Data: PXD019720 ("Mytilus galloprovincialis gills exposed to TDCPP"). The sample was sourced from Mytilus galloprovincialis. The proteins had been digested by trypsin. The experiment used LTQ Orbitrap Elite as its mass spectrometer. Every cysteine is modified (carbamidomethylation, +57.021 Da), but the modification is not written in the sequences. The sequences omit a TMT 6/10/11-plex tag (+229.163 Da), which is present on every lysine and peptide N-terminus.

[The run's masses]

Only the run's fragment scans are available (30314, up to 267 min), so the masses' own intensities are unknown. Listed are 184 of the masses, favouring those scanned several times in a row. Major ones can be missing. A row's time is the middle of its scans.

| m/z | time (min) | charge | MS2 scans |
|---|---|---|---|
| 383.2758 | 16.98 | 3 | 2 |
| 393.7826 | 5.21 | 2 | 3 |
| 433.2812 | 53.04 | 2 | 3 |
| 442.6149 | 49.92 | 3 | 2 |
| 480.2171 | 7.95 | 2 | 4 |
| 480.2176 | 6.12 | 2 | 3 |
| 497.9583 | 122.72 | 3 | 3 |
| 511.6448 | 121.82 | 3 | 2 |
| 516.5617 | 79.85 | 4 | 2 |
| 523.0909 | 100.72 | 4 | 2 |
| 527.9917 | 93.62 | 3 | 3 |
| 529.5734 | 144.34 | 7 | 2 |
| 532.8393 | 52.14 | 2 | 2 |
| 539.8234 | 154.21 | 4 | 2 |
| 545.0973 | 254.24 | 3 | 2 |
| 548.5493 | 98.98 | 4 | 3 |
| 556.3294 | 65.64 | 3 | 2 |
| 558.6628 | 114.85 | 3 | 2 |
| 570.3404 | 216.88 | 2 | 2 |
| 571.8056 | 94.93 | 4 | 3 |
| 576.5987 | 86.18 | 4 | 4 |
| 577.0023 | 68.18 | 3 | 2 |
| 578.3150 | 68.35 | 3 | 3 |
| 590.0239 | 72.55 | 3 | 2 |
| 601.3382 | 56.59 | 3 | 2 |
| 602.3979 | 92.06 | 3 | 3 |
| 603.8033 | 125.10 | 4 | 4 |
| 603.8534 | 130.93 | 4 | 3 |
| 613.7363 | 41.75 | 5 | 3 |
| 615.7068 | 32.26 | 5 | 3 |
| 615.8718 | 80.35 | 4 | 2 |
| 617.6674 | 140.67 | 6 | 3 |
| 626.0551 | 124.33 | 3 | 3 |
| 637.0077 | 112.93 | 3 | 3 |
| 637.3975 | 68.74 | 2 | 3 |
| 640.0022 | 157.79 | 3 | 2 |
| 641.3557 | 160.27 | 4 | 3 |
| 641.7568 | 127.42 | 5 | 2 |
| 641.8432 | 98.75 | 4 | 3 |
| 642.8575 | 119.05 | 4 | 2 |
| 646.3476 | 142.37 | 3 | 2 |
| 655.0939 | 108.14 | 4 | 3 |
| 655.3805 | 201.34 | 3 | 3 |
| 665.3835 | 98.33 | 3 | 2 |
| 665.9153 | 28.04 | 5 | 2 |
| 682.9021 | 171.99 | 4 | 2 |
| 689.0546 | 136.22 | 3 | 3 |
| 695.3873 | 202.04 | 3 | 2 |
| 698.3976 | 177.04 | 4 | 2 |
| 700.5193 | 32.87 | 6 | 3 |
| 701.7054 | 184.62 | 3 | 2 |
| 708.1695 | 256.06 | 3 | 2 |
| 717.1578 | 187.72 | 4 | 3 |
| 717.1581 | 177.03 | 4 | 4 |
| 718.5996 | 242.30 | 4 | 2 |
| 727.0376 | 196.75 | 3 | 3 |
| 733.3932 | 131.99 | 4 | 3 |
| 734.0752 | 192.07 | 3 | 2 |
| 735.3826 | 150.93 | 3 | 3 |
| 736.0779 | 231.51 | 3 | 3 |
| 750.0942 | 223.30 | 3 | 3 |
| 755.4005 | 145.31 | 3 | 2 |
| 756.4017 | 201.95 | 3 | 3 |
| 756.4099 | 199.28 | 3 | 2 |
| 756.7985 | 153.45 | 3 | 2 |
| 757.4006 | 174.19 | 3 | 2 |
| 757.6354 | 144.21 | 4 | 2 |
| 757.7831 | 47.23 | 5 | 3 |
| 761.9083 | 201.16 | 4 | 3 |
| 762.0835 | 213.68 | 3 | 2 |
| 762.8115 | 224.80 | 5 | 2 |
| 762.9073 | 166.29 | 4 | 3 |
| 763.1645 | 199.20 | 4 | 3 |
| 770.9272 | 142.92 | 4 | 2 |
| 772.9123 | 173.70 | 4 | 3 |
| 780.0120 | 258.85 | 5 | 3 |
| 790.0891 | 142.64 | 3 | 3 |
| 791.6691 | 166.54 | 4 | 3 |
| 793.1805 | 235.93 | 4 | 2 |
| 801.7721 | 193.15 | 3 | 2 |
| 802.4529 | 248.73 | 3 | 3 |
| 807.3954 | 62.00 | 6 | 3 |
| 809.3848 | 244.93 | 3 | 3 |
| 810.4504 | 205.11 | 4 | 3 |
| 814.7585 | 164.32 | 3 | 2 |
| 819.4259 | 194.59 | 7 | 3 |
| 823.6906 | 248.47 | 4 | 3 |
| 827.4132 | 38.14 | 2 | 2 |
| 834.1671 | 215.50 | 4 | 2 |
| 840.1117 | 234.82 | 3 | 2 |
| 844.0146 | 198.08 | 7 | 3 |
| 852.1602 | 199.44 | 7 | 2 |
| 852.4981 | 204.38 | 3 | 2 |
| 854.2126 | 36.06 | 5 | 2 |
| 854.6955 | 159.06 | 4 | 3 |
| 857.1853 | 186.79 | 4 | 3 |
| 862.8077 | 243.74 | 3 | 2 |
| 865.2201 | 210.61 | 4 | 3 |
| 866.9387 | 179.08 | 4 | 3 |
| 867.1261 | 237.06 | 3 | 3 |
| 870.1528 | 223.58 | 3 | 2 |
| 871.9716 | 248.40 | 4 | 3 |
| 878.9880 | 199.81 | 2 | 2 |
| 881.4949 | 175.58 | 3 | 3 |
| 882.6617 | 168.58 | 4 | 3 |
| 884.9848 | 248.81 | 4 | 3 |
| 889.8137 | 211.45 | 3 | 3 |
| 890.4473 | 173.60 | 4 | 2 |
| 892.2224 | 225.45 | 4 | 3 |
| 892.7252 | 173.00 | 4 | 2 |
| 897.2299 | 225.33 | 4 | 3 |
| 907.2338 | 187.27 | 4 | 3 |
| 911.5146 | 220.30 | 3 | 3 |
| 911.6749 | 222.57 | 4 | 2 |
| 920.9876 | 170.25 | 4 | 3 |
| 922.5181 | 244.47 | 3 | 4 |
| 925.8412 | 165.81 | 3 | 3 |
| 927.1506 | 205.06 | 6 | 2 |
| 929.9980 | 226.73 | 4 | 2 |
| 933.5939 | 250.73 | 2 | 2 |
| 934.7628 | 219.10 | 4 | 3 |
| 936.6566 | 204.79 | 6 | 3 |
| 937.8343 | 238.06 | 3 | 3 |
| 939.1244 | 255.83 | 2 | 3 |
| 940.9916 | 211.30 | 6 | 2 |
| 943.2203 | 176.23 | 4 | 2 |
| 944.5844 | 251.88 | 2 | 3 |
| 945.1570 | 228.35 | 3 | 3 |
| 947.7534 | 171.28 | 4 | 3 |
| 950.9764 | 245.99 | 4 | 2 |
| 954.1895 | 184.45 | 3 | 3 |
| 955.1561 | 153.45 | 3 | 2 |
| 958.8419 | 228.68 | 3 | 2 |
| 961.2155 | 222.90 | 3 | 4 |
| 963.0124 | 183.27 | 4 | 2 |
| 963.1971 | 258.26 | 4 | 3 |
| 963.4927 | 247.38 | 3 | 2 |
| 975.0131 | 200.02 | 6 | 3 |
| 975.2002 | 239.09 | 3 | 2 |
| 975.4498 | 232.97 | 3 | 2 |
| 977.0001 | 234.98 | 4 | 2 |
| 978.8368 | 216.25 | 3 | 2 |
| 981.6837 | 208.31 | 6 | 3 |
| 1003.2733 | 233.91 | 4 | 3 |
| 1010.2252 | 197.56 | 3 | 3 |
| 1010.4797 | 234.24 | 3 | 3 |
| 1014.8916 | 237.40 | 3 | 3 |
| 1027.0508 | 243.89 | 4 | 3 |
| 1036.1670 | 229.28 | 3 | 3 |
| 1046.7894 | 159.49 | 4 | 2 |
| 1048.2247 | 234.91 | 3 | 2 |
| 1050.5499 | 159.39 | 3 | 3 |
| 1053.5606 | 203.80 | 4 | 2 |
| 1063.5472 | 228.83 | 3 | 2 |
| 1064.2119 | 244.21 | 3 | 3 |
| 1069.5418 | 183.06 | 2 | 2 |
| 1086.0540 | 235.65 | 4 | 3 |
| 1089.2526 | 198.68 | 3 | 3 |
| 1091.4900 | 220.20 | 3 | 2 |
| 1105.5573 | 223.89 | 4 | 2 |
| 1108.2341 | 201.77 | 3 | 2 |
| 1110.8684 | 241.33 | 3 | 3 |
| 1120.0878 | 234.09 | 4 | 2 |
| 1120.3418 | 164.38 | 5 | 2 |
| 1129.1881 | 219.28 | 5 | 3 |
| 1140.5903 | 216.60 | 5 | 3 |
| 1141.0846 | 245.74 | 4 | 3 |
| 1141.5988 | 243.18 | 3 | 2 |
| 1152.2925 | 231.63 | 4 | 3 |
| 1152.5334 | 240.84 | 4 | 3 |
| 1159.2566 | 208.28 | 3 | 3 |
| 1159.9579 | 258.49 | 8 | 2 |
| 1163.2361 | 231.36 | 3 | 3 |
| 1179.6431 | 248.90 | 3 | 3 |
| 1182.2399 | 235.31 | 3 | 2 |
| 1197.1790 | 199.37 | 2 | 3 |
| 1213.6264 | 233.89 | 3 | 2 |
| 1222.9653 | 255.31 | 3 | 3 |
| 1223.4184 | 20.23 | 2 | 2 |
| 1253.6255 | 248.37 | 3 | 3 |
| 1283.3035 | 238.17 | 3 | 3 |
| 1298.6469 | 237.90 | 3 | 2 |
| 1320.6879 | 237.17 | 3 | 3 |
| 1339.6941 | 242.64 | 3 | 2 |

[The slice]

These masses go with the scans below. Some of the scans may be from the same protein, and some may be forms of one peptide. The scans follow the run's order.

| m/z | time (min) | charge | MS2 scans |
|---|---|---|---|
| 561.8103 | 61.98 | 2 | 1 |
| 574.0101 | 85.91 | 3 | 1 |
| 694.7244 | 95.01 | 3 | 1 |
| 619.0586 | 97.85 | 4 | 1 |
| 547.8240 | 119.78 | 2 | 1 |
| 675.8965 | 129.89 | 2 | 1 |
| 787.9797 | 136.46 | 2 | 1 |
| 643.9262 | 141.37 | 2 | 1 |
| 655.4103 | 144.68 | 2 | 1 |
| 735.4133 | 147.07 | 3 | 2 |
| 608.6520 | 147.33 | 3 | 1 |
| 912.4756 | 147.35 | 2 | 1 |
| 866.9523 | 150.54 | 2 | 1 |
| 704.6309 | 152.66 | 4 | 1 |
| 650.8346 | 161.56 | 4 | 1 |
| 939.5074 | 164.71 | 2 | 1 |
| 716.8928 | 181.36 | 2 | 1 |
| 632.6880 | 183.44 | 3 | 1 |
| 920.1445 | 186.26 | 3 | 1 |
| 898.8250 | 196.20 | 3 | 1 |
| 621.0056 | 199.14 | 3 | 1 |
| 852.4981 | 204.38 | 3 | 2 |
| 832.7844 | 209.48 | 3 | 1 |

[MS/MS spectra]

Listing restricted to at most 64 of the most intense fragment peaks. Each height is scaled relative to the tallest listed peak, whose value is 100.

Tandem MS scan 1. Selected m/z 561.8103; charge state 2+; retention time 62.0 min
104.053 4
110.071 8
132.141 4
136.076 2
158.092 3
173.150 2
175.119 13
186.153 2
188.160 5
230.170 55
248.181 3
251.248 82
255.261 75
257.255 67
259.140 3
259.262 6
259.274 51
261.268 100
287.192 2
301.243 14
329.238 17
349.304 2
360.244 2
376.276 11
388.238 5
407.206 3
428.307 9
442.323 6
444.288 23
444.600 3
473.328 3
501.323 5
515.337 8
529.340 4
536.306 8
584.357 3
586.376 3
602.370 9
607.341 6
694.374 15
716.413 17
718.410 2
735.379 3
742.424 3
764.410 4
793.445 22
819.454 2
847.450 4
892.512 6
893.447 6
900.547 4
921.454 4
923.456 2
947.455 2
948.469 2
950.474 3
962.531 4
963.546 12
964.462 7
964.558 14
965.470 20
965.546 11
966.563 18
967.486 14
Peak labels:
cleaved tag: 230.170
b5: 716.413
y1: 175.119
b4: 602.370
b2: 388.238
b3: 501.323
imm M: 104.053
b6: 847.450
y1-17: 158.092
b4-18: 584.357
y2-17: 259.140
y6: 735.379
y3: 407.206
a3: 473.328
a6: 819.454
a2: 360.244
b1: 287.192
Best hit: GTLTNMTR (90%)
From: Dynein heavy chain, axonemal (MGAL_10B085379, A0A8B6GIW3)

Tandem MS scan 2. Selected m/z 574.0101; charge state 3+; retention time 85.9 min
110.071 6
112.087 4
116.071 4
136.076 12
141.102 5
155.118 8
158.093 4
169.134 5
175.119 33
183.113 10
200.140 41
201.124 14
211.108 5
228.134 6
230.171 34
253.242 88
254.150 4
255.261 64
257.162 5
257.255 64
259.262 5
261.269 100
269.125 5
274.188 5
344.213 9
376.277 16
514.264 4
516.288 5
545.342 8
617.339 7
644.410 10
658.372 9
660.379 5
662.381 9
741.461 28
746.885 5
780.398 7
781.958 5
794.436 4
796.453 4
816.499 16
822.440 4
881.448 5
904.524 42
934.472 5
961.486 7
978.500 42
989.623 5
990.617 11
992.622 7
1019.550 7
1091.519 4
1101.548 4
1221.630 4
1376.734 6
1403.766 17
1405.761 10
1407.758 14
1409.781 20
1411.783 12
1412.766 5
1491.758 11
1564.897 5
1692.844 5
Peak labels:
y8: 904.524
cleaved tag: 230.171
y1: 175.119
y7: 741.461
b3: 816.499
imm Y: 136.076
y6: 644.410
b8-18^2+: 658.372
b1: 344.213
y5: 545.342
y9: 1019.550
y2: 274.188
y2-17: 257.162
imm R-17: 112.087
PVG internal: 254.150
y1-17: 158.093
Best hit: NKDYPVGTIVR (99%)
From: Prostaglandin reductase 1 (MGAL_10B049295, A0A8B6GK88)

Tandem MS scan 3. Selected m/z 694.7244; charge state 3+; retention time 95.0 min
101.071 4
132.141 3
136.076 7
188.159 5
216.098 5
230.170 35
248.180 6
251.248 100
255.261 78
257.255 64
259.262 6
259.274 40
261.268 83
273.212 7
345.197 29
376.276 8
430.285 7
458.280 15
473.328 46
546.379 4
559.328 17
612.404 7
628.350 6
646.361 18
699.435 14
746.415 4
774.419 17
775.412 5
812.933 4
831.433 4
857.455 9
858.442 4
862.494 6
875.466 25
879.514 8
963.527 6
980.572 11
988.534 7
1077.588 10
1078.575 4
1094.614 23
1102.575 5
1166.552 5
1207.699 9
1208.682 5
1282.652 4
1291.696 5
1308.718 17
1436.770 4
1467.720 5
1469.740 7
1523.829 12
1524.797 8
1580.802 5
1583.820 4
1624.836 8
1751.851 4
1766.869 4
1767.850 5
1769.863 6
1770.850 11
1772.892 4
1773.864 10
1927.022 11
Peak labels:
y2: 473.328
cleaved tag: 230.170
b1: 345.197
b6: 875.466
y7: 1094.614
b4: 646.361
b5: 774.419
b3: 559.328
b2: 458.280
y4-17: 699.435
y11: 1523.829
y6: 980.572
y7-17: 1077.588
y8: 1207.699
b6-18: 857.455
y1: 376.276
imm Y: 136.076
y3-17: 612.404
a2: 430.285
y5-17: 862.494
b4-18: 628.350
b6-17: 858.442
imm Q: 101.071
Best hit: DLTSQTINTYSRPK (99%)
From: LTD domain-containing protein (MGAL_10B025541, A0A8B6BU95)

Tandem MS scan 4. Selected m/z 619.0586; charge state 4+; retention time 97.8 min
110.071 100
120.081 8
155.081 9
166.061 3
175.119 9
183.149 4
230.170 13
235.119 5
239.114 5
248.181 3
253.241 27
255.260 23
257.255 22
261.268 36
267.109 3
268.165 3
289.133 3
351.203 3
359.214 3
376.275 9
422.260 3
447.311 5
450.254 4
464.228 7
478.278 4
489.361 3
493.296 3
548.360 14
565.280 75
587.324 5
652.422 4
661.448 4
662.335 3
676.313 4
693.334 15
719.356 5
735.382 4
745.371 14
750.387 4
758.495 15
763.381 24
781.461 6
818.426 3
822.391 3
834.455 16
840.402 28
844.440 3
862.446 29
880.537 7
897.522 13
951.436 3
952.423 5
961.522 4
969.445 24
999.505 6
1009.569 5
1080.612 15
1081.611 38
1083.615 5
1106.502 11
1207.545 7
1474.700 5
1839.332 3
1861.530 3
Peak labels:
imm H: 110.071
b3: 565.280
b6: 862.446
y7: 840.402
y8: 969.445
b5: 763.381
a6: 834.455
y6: 693.334
b5-18: 745.371
cleaved tag: 230.170
y9: 1106.502
PG internal: 155.081
y1: 175.119
imm F: 120.081
y4: 464.228
y10: 1207.545
b7: 999.505
TH internal: 239.114
y8-17: 952.423
HP internal: 235.119
y13: 1474.700
y6-17: 676.313
b2: 450.254
a5: 735.382
HE internal: 267.109
y7-18: 822.391
a2: 422.260
PGI internal: 268.165
b4: 662.335
y2-17: 289.133
b6-18: 844.440
y8-18: 951.436
Best hit: GYDPTVHPGITHEFQTSAMR (98%)
From: NAD(P)H oxidase (H2O2-forming) (MGAL_10B003361, A0A8B6EV54)

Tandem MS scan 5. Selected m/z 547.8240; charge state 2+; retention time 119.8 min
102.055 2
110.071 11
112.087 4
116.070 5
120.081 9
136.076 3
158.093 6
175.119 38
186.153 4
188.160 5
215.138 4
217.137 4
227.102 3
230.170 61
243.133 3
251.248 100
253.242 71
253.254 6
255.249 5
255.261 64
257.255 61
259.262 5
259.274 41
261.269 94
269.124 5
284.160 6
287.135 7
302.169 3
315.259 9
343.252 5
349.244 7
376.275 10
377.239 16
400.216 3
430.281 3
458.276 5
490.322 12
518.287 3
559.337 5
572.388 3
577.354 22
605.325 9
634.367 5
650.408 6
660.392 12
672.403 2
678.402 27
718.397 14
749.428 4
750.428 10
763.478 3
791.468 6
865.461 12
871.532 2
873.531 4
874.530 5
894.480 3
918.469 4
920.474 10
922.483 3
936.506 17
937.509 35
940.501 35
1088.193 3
Peak labels:
cleaved tag: 230.170
y1: 175.119
b4: 678.402
b3: 577.354
b1: 377.239
b2: 490.322
b4-18: 660.392
imm F: 120.081
y5: 605.325
y2-17: 287.135
a1: 349.244
a4: 650.408
y1-17: 158.093
imm R-17: 112.087
y3-17: 400.216
imm E: 102.055
Best hit: FLSTLER (99%)
From: Dynein heavy chain, axonemal (MGAL_10B085379, A0A8B6GIW3)

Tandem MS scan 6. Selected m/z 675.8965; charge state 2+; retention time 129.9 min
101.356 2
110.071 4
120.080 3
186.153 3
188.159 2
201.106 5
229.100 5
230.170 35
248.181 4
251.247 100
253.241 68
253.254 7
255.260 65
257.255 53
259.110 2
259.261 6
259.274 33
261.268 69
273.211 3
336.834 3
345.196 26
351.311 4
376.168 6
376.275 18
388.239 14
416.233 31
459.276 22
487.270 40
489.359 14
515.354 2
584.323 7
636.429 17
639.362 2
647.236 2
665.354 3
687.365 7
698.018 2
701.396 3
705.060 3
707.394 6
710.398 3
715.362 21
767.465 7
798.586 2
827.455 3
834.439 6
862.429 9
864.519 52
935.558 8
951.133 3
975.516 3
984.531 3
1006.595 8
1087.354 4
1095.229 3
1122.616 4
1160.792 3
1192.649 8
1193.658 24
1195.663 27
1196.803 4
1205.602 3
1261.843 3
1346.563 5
Peak labels:
y5: 864.519
b3: 487.270
cleaved tag: 230.170
b2: 416.233
b1: 345.196
a3: 459.276
b5: 715.362
y1: 376.275
y3: 636.429
a2: 388.239
y2: 489.359
b6: 862.429
y7: 1006.595
y6: 935.558
y4: 767.465
b4: 584.323
a5: 687.365
PMF internal: 376.168
a6: 834.439
b7: 975.516
imm F: 120.080
Best hit: DAAPMFLK (99%)
From: EF-hand domain-containing family member C2 (MGAL_10B086786, A0A8B6FB46)

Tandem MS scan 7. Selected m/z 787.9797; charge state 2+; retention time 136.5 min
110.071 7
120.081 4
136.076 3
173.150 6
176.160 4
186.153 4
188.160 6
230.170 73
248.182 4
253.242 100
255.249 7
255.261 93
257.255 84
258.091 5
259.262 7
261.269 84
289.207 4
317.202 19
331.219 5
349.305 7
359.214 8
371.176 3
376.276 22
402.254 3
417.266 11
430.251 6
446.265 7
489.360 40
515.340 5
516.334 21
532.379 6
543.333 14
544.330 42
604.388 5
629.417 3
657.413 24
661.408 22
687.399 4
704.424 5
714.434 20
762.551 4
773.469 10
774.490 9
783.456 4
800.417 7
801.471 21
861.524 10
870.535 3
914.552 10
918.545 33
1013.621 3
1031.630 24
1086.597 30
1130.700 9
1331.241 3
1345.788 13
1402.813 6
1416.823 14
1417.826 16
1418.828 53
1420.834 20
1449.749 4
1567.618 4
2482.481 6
Peak labels:
cleaved tag: 230.170
b3: 544.330
y2: 489.360
y7: 918.545
b9: 1086.597
y8: 1031.630
b4: 657.413
y4: 661.408
y1: 376.276
a3: 516.334
b6: 801.471
b5: 714.434
b1: 317.202
a2: 417.266
y6: 861.524
b7: 914.552
a6: 773.469
y9: 1130.700
y5: 774.490
y3: 604.388
b6-18: 783.456
a1: 289.207
a4: 629.417
y8-18: 1013.621
Best hit: SQVLGSIGDLK (99%)
From: LTD domain-containing protein (MGAL_10B025541, A0A8B6BU95)

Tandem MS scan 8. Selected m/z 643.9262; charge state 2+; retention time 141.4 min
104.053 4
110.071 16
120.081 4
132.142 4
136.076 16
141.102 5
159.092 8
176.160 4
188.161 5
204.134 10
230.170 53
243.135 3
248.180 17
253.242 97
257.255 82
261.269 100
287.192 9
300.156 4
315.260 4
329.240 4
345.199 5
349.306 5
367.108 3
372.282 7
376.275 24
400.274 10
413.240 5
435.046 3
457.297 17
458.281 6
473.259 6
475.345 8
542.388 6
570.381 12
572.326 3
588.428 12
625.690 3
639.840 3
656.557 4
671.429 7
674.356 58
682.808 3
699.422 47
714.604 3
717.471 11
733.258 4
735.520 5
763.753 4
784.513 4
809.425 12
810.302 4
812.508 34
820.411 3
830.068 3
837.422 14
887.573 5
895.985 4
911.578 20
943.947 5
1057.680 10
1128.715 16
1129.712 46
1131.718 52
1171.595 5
Peak labels:
cleaved tag: 230.170
b5: 699.422
b6: 812.508
y1: 376.275
b7: 911.578
b3: 457.297
y3: 588.428
b4: 570.381
y4: 717.471
b2: 400.274
b1: 287.192
y2: 475.345
a5: 671.429
a2: 372.282
a4: 542.388
y6: 887.573
LGLE internal: 413.240
GLE internal: 300.156
a6: 784.513
Best hit: GLGLELVK (99%)
From: C-factor (MGAL_10B065246, A0A8B6BTT4)

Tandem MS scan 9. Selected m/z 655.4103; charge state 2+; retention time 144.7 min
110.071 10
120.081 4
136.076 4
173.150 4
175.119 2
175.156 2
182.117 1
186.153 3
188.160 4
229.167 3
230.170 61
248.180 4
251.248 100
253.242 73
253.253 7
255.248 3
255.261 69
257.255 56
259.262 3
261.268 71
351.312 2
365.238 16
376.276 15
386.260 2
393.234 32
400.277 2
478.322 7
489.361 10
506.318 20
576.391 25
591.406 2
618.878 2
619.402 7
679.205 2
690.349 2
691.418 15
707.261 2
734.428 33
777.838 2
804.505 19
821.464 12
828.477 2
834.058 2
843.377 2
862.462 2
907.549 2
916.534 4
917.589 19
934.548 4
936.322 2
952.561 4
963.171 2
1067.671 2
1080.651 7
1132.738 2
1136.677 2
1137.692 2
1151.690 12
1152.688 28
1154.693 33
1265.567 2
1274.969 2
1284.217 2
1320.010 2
Peak labels:
cleaved tag: 230.170
b4: 734.428
b1: 393.234
y3: 576.391
b2: 506.318
y6: 917.589
y5: 804.505
a1: 365.238
y1: 376.276
y4: 691.418
b5: 821.464
y2: 489.361
b3: 619.402
a2: 478.322
b6: 934.548
imm Y: 136.076
b6-18: 916.534
a3: 591.406
Best hit: YILDSLK (99%)
From: EF-hand domain-containing family member C2 (MGAL_10B086786, A0A8B6FB46)

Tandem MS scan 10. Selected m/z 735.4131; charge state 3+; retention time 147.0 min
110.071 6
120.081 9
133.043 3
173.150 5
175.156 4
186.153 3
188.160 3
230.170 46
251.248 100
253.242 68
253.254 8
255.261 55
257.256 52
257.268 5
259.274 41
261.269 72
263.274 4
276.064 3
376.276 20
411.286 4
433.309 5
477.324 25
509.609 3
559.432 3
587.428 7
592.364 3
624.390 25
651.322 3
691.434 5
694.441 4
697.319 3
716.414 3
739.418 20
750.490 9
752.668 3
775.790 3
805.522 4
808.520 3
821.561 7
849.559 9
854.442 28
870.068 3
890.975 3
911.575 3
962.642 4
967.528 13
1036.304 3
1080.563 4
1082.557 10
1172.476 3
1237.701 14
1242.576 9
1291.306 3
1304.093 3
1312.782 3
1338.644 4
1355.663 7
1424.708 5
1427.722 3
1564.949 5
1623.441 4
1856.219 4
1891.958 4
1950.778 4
Peak labels:
cleaved tag: 230.170
y5: 854.442
y3: 624.390
y2: 477.324
y1: 376.276
y4: 739.418
b6: 1237.701
y6: 967.528
y7: 1082.557
b2: 750.490
imm F: 120.081
b3: 849.559
y8: 1242.576
b1: 587.428
a3: 821.561
y9: 1355.663
b4: 962.642
y9-17: 1338.644
imm C(cam): 133.043
a1: 559.432
Best hit: KYVICDLDDFTK (99%)
From: EF-hand domain-containing family member C2 (MGAL_10B086786, A0A8B6FB46)

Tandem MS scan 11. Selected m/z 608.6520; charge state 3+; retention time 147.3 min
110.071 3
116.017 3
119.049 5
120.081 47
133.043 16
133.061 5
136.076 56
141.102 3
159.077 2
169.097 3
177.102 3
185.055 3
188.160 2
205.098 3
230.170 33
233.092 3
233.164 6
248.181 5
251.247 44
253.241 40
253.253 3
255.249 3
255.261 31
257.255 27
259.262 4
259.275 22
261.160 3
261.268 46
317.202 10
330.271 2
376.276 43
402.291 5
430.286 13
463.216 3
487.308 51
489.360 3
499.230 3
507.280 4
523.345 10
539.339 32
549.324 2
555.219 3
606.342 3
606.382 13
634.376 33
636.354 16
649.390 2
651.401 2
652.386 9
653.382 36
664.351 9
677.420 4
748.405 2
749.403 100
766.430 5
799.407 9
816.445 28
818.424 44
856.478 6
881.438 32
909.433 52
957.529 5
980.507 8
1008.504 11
Peak labels:
b5: 749.403
imm Y: 136.076
b6: 909.433
b3: 487.308
imm F: 120.081
y1: 376.276
y3: 653.382
b4: 634.376
cleaved tag: 230.170
a6: 881.438
y2: 539.339
y4: 816.445
imm C(cam): 133.043
y3-17: 636.354
a4: 606.382
b2: 430.286
b7: 1008.504
b1: 317.202
a7: 980.507
a2: 402.291
GF-28 internal: 177.102
GF internal: 205.098
Best hit: SLGFDCVYNYK (99%)
From: Prostaglandin reductase 1 (MGAL_10B049295, A0A8B6GK88)

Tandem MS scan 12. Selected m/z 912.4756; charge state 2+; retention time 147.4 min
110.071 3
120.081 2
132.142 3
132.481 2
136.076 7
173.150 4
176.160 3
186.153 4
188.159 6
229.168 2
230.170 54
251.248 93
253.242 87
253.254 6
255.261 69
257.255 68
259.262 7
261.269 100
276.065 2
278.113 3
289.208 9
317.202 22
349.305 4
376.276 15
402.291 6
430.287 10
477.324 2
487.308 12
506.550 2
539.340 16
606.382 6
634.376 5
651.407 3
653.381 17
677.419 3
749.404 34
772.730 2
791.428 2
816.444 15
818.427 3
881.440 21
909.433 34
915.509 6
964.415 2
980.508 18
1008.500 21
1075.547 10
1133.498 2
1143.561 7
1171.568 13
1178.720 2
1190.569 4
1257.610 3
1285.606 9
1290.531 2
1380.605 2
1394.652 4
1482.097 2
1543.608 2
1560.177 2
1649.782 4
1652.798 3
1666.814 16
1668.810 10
Same neutral mass as scan 11, in a different charge state and at about the same time. Shared peaks include that scan's b4, b5, b6, b7, y1, y2, y3 and y4.
Peak labels:
cleaved tag: 230.170
b5: 749.404
b6: 909.433
b1: 317.202
a6: 881.440
b7: 1008.500
a7: 980.508
y3: 653.381
y2: 539.340
y1: 376.276
y4: 816.444
b8: 1171.568
b3: 487.308
y6: 1075.547
b2: 430.287
b9: 1285.606
a1: 289.208
imm Y: 136.076
y5: 915.509
a2: 402.291
a4: 606.382
b4: 634.376
y9: 1394.652
y7: 1190.569
a9: 1257.610
imm F: 120.081
Best hit: SLGFDCVYNYK (99%)
From: Prostaglandin reductase 1 (MGAL_10B049295, A0A8B6GK88)

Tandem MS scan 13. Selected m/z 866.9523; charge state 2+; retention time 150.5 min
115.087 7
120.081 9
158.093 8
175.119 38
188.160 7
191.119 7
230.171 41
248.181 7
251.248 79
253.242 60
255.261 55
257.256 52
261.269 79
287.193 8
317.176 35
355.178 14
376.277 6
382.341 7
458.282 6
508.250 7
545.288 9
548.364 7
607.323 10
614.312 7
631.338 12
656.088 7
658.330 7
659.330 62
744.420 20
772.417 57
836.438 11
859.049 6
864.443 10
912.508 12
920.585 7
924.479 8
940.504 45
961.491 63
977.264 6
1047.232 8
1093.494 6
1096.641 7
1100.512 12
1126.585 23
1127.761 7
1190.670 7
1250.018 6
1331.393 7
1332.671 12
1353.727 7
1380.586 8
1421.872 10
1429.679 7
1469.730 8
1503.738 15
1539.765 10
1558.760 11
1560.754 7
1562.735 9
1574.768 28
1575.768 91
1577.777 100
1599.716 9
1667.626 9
Peak labels:
y8: 961.491
b5: 659.330
b6: 772.417
b8: 940.504
cleaved tag: 230.171
y1: 175.119
b9: 1126.585
a6: 744.420
PAW internal: 355.178
y12: 1332.671
a8: 912.508
a5: 631.338
y7: 864.443
y5: 607.323
b4: 545.288
imm F: 120.081
b1: 287.193
y1-17: 158.093
y13-17: 1429.679
y4: 508.250
y12-17^2+: 658.330
Best hit: GNGSNLPAWVAFDR (99%)
From: EF-hand domain-containing family member C2 (MGAL_10B086786, A0A8B6FB46)

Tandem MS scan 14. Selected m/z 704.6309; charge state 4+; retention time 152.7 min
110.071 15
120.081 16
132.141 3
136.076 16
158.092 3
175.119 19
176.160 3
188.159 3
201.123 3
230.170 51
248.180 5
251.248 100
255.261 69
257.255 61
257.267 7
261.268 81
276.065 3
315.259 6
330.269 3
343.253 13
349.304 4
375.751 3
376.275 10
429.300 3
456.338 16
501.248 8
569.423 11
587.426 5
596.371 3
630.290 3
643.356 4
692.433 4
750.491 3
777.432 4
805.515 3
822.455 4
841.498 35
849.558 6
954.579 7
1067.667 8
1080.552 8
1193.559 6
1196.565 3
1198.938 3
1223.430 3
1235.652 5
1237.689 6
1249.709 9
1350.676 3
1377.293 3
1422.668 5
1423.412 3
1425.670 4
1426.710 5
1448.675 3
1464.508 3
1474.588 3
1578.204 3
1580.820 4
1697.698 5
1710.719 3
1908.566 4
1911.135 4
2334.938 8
Relative to scan 10, this peptide measures about 611.28 Da heavier. Recurring here: that scan's b1, b2, b3 and b6. Moved by the same mass: that scan's y3 to 1235.652 (y7 here), y4 to 1350.676 (y8 here).
Peak labels:
cleaved tag: 230.170
y1: 175.119
imm Y: 136.076
imm F: 120.081
y3: 501.248
b3: 849.558
b6: 1237.689
y7: 1235.652
b1: 587.426
b9: 1580.820
y1-17: 158.092
y9-17: 1448.675
y8: 1350.676
y4: 630.290
b2^2+: 375.751
b2: 750.491
Best hit: KYVICDLDDFTKEYYR (90%)
From: EF-hand domain-containing family member C2 (MGAL_10B086786, A0A8B6FB46)

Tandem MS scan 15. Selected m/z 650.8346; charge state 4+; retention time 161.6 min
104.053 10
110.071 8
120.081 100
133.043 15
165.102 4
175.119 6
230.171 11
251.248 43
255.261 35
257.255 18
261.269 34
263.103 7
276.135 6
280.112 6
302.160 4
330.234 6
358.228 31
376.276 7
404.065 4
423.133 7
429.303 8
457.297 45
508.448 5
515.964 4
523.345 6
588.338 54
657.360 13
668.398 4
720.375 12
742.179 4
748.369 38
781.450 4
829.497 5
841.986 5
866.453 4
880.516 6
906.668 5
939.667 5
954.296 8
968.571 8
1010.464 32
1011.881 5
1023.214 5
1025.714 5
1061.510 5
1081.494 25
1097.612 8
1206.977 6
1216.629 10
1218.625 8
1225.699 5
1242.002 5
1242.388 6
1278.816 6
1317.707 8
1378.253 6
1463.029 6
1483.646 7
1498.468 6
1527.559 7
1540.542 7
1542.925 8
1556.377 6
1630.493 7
Peak labels:
imm F: 120.081
b3: 588.338
b2: 457.297
b4: 748.369
b6: 1010.464
b1: 358.228
b7: 1081.494
imm C(cam): 133.043
a4: 720.375
cleaved tag: 230.171
imm M: 104.053
imm H: 110.071
a2: 429.303
CFD internal: 423.133
FD internal: 263.103
y1: 175.119
y5-17: 880.516
a1: 330.234
FQ internal: 276.135
y4-17: 781.450
Best hit: QVMCFDAFFQEAVHEKR (99%)
From: EF-hand domain-containing family member C2 (MGAL_10B086786, A0A8B6FB46)

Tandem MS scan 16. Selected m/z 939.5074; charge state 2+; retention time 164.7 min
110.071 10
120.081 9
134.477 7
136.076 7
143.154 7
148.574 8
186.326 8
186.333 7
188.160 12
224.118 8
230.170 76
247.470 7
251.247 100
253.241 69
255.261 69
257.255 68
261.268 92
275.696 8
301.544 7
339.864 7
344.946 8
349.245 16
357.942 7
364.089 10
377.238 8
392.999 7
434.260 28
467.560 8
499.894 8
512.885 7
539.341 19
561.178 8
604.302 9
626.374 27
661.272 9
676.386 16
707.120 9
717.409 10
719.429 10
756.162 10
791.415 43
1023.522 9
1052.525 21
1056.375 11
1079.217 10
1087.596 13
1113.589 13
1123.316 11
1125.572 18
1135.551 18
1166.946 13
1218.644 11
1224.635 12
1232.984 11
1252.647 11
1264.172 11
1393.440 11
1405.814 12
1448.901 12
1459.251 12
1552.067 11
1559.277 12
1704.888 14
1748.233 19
Peak labels:
cleaved tag: 230.170
b5: 791.415
b2: 434.260
y3: 626.374
b7: 1052.525
y2: 539.341
b8-18: 1135.551
b4: 676.386
a1: 349.245
y7: 1087.596
b9: 1252.647
imm F: 120.081
b1: 377.238
imm Y: 136.076
Best hit: FGIEDFNTVSYK (99%)
From: EF-hand domain-containing family member C2 (MGAL_10B086786, A0A8B6FB46)

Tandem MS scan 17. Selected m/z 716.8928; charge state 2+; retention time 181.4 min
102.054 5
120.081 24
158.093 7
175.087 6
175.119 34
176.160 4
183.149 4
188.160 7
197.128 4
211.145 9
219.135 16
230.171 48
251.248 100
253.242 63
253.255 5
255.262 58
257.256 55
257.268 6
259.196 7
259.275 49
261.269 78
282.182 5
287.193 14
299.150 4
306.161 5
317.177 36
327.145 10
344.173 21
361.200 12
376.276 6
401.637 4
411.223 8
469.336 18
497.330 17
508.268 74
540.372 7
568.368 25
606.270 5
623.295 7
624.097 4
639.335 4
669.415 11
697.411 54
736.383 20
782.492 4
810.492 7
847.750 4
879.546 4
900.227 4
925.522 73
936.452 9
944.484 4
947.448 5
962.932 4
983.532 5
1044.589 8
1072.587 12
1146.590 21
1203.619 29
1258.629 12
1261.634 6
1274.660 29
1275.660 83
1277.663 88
Peak labels:
y3: 508.268
b7: 925.522
b5: 697.411
cleaved tag: 230.171
y1: 175.119
b4: 568.368
imm F: 120.081
y9: 1146.590
y2-17: 344.173
y5: 736.383
a3: 469.336
b3: 497.330
b1: 287.193
b8: 1072.587
y2: 361.200
a5: 669.415
y7: 936.452
a8: 1044.589
PLAE internal: 411.223
y4: 623.295
y1-17: 158.093
a1: 259.196
a4: 540.372
b6: 810.492
y4-17: 606.270
imm E: 102.054
PLA internal: 282.182
PLAEID internal: 639.335
Best hit: GPLAEIDFWR (99%)
From: Dynein heavy chain, axonemal (MGAL_10B085379, A0A8B6GIW3)

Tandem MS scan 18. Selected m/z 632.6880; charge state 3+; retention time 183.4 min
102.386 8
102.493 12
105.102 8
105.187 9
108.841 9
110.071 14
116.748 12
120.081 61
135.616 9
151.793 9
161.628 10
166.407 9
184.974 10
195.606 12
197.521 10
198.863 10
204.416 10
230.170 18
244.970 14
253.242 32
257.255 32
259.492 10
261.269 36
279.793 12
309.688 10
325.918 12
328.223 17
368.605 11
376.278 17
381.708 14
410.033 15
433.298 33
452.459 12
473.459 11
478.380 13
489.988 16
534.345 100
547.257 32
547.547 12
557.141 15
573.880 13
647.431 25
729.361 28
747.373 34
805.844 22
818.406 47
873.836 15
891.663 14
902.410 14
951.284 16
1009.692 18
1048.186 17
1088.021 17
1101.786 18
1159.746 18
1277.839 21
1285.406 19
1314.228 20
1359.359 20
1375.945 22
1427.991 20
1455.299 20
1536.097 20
Peak labels:
y3: 534.345
imm F: 120.081
b6: 818.406
b5: 747.373
y2: 433.298
b3: 547.257
b5-18: 729.361
y4: 647.431
cleaved tag: 230.170
y1: 376.278
Best hit: SDDISALGNFITGK (99%)
From: EF-hand domain-containing protein (MGAL_10B007639, A0A8B6D2T9)

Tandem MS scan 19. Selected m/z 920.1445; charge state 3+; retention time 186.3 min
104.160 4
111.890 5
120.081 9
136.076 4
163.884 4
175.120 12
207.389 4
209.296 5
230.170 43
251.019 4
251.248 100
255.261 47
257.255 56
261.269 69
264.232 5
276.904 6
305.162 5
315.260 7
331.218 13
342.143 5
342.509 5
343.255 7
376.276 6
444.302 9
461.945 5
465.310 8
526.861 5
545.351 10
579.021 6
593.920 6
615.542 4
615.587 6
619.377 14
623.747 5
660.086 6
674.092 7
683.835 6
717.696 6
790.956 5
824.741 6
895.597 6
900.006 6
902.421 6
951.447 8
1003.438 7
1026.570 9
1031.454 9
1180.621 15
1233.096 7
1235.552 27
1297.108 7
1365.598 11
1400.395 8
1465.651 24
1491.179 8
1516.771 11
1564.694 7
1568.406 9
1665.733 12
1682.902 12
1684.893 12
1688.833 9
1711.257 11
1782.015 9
Peak labels:
cleaved tag: 230.170
y10: 1235.552
y12: 1465.651
y14: 1665.733
y1: 175.120
b2: 444.302
imm F: 120.081
y8: 1031.454
b1: 343.255
a1: 315.260
y13: 1564.694
y7: 902.421
y2-17: 305.162
b10^2+: 790.956
imm Y: 136.076
Best hit: ITYKETVTEGFENMYTAFR (99%)
From: Prostaglandin reductase 1 (MGAL_10B049295, A0A8B6GK88)

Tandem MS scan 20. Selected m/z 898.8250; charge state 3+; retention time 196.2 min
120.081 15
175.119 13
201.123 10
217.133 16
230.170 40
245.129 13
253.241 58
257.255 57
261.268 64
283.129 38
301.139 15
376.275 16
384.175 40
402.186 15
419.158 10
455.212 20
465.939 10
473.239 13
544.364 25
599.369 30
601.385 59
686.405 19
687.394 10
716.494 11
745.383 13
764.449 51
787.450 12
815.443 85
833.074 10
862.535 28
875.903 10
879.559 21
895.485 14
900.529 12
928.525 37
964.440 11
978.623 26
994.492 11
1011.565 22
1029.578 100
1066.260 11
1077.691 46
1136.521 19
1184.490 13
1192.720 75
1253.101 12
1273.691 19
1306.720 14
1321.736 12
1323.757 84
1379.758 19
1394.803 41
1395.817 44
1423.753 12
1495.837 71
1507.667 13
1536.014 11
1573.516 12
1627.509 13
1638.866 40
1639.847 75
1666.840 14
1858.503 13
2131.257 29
Peak labels:
b7: 1029.578
b5: 815.443
y4: 601.385
y5: 764.449
cleaved tag: 230.170
b6: 928.525
b3: 599.369
y3: 544.364
b7-18: 1011.565
b4: 686.405
b9: 1273.691
y1: 376.275
imm F: 120.081
y6: 895.485
PFID internal: 473.239
a6: 900.529
a5: 787.450
Best hit: QQISEITPFIDGQLMYGPAK (99%)
From: NAD(P)H oxidase (H2O2-forming) (MGAL_10B003361, A0A8B6EV54)

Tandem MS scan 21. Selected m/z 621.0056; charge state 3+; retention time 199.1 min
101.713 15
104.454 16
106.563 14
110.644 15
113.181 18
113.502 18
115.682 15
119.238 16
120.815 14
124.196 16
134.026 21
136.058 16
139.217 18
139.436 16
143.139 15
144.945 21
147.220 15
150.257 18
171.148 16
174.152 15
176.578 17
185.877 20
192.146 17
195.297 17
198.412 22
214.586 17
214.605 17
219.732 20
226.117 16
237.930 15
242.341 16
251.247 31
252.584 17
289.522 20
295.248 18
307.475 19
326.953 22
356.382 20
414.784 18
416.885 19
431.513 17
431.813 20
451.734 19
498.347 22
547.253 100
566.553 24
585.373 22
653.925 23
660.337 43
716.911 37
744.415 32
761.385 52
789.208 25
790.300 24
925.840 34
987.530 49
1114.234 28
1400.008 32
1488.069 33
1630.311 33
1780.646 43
Peak labels:
b3: 547.253
b5: 761.385
y9: 987.530
b4: 660.337
y6: 744.415
Best hit: DSDLTLGSVLNVWGR (90%)
From: EF-hand domain-containing family member C2 (MGAL_10B086786, A0A8B6FB46)

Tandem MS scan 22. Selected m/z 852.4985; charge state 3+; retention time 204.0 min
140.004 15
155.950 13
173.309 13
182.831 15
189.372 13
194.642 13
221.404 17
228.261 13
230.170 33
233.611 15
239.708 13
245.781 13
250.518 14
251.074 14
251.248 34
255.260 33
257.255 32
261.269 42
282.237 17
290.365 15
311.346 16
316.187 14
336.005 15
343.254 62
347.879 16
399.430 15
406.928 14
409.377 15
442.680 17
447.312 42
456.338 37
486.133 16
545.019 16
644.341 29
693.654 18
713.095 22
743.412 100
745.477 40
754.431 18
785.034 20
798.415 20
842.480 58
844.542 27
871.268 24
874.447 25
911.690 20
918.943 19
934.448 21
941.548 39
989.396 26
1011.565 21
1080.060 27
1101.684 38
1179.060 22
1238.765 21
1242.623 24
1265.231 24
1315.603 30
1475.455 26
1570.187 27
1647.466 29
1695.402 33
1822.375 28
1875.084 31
Peak labels:
b5: 743.412
b6: 842.480
y2: 447.312
y5: 745.477
b7: 941.548
y9: 1101.684
cleaved tag: 230.170
b4: 644.341
y6: 844.542
Best hit: EGEVVVVSGAAGAVGSLVGQIAK (90%)
From: Prostaglandin reductase 1 (MGAL_10B049295, A0A8B6GK88)

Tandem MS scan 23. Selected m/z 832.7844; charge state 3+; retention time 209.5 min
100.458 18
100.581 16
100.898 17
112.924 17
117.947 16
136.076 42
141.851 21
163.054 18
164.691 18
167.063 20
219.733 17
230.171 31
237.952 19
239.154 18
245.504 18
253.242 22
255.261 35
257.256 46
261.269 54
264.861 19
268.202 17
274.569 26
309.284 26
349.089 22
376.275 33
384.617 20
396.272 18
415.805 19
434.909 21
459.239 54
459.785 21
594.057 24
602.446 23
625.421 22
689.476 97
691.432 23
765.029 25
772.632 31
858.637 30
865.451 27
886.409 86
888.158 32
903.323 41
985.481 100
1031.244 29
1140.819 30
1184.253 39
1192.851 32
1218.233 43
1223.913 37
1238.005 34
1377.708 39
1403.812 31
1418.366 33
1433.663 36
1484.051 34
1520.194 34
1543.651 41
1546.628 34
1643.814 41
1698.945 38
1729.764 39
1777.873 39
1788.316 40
Peak labels:
b8: 985.481
y4: 689.476
b7: 886.409
b2: 459.239
imm Y: 136.076
b12: 1433.663
y1: 376.275
cleaved tag: 230.171
y3: 602.446
Best hit: NDPEGSGVLGYDQFVSLLK (90%)
From: EF-hand domain-containing family member C2 (MGAL_10B086786, A0A8B6FB46)

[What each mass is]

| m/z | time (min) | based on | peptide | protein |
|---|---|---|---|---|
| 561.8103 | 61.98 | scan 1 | GTLTNMTR | Dynein heavy chain, axonemal (A0A8B6GIW3) |
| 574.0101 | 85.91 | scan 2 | NKDYPVGTIVR | Prostaglandin reductase 1 (A0A8B6GK88) |
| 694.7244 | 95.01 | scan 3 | DLTSQTINTYSRPK | LTD domain-containing protein (A0A8B6BU95) |
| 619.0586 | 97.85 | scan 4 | GYDPTVHPGITHEFQTSAMR | NAD(P)H oxidase (H2O2-forming) (A0A8B6EV54) |
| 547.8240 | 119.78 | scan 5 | FLSTLER | Dynein heavy chain, axonemal (A0A8B6GIW3) |
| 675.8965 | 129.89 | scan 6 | DAAPMFLK | EF-hand domain-containing family member C2 (A0A8B6FB46) |
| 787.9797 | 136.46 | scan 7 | SQVLGSIGDLK | LTD domain-containing protein (A0A8B6BU95) |
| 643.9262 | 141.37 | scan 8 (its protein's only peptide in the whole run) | GLGLELVK | C-factor (A0A8B6BTT4) (rests on one peptide) |
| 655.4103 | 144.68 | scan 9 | YILDSLK | EF-hand domain-containing family member C2 (A0A8B6FB46) |
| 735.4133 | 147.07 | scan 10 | KYVICDLDDFTK | EF-hand domain-containing family member C2 (A0A8B6FB46) |
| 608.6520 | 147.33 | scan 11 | SLGFDCVYNYK | Prostaglandin reductase 1 (A0A8B6GK88) |
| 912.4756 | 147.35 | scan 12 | SLGFDCVYNYK | Prostaglandin reductase 1 (A0A8B6GK88) |
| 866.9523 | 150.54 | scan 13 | GNGSNLPAWVAFDR | EF-hand domain-containing family member C2 (A0A8B6FB46) |
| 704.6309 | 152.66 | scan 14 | KYVICDLDDFTKEYYR | EF-hand domain-containing family member C2 (A0A8B6FB46) |
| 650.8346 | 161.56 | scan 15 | QVMCFDAFFQEAVHEKR | EF-hand domain-containing family member C2 (A0A8B6FB46) |
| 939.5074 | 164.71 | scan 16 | FGIEDFNTVSYK | EF-hand domain-containing family member C2 (A0A8B6FB46) |
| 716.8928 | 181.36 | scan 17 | GPLAEIDFWR | Dynein heavy chain, axonemal (A0A8B6GIW3) |
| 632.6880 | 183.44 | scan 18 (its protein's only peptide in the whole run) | SDDISALGNFITGK | EF-hand domain-containing protein (A0A8B6D2T9) (rests on one peptide) |
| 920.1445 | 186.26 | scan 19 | ITYKETVTEGFENMYTAFR | Prostaglandin reductase 1 (A0A8B6GK88) |
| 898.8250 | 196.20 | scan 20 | QQISEITPFIDGQLMYGPAK | NAD(P)H oxidase (H2O2-forming) (A0A8B6EV54) |
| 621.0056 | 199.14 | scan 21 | DSDLTLGSVLNVWGR | EF-hand domain-containing family member C2 (A0A8B6FB46) |
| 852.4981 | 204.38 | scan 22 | EGEVVVVSGAAGAVGSLVGQIAK | Prostaglandin reductase 1 (A0A8B6GK88) |
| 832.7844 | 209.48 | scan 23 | NDPEGSGVLGYDQFVSLLK | EF-hand domain-containing family member C2 (A0A8B6FB46) |

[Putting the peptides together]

- Scans 1, 5 and 17: 3 peptides of Dynein heavy chain, axonemal (MGAL_10B085379, A0A8B6GIW3). These scans cover residues 200-209, 261-267 and 949-956 of its 1549 residues.
- Scans 2, 11, 12, 19 and 22: 4 peptides of Prostaglandin reductase 1 (MGAL_10B049295, A0A8B6GK88). These scans cover residues 77-87, 140-162, 183-193 and 293-311 of its 326 residues.
- Scans 3 and 7: 2 peptides of LTD domain-containing protein (MGAL_10B025541, A0A8B6BU95). These scans cover residues 290-300 and 551-564 of its 881 residues.
- Scans 4 and 20: 2 peptides of NAD(P)H oxidase (H2O2-forming) (MGAL_10B003361, A0A8B6EV54). These scans cover residues 156-175 and 330-349 of its 1497 residues.
- Scans 6, 9, 10, 13, 14, 15, 16, 21 and 23: 9 peptides of EF-hand domain-containing family member C2 (MGAL_10B086786, A0A8B6FB46). These scans cover residues 75-105, 285-292, 327-333, 344-374, 377-388 and 579-597 of its 757 residues.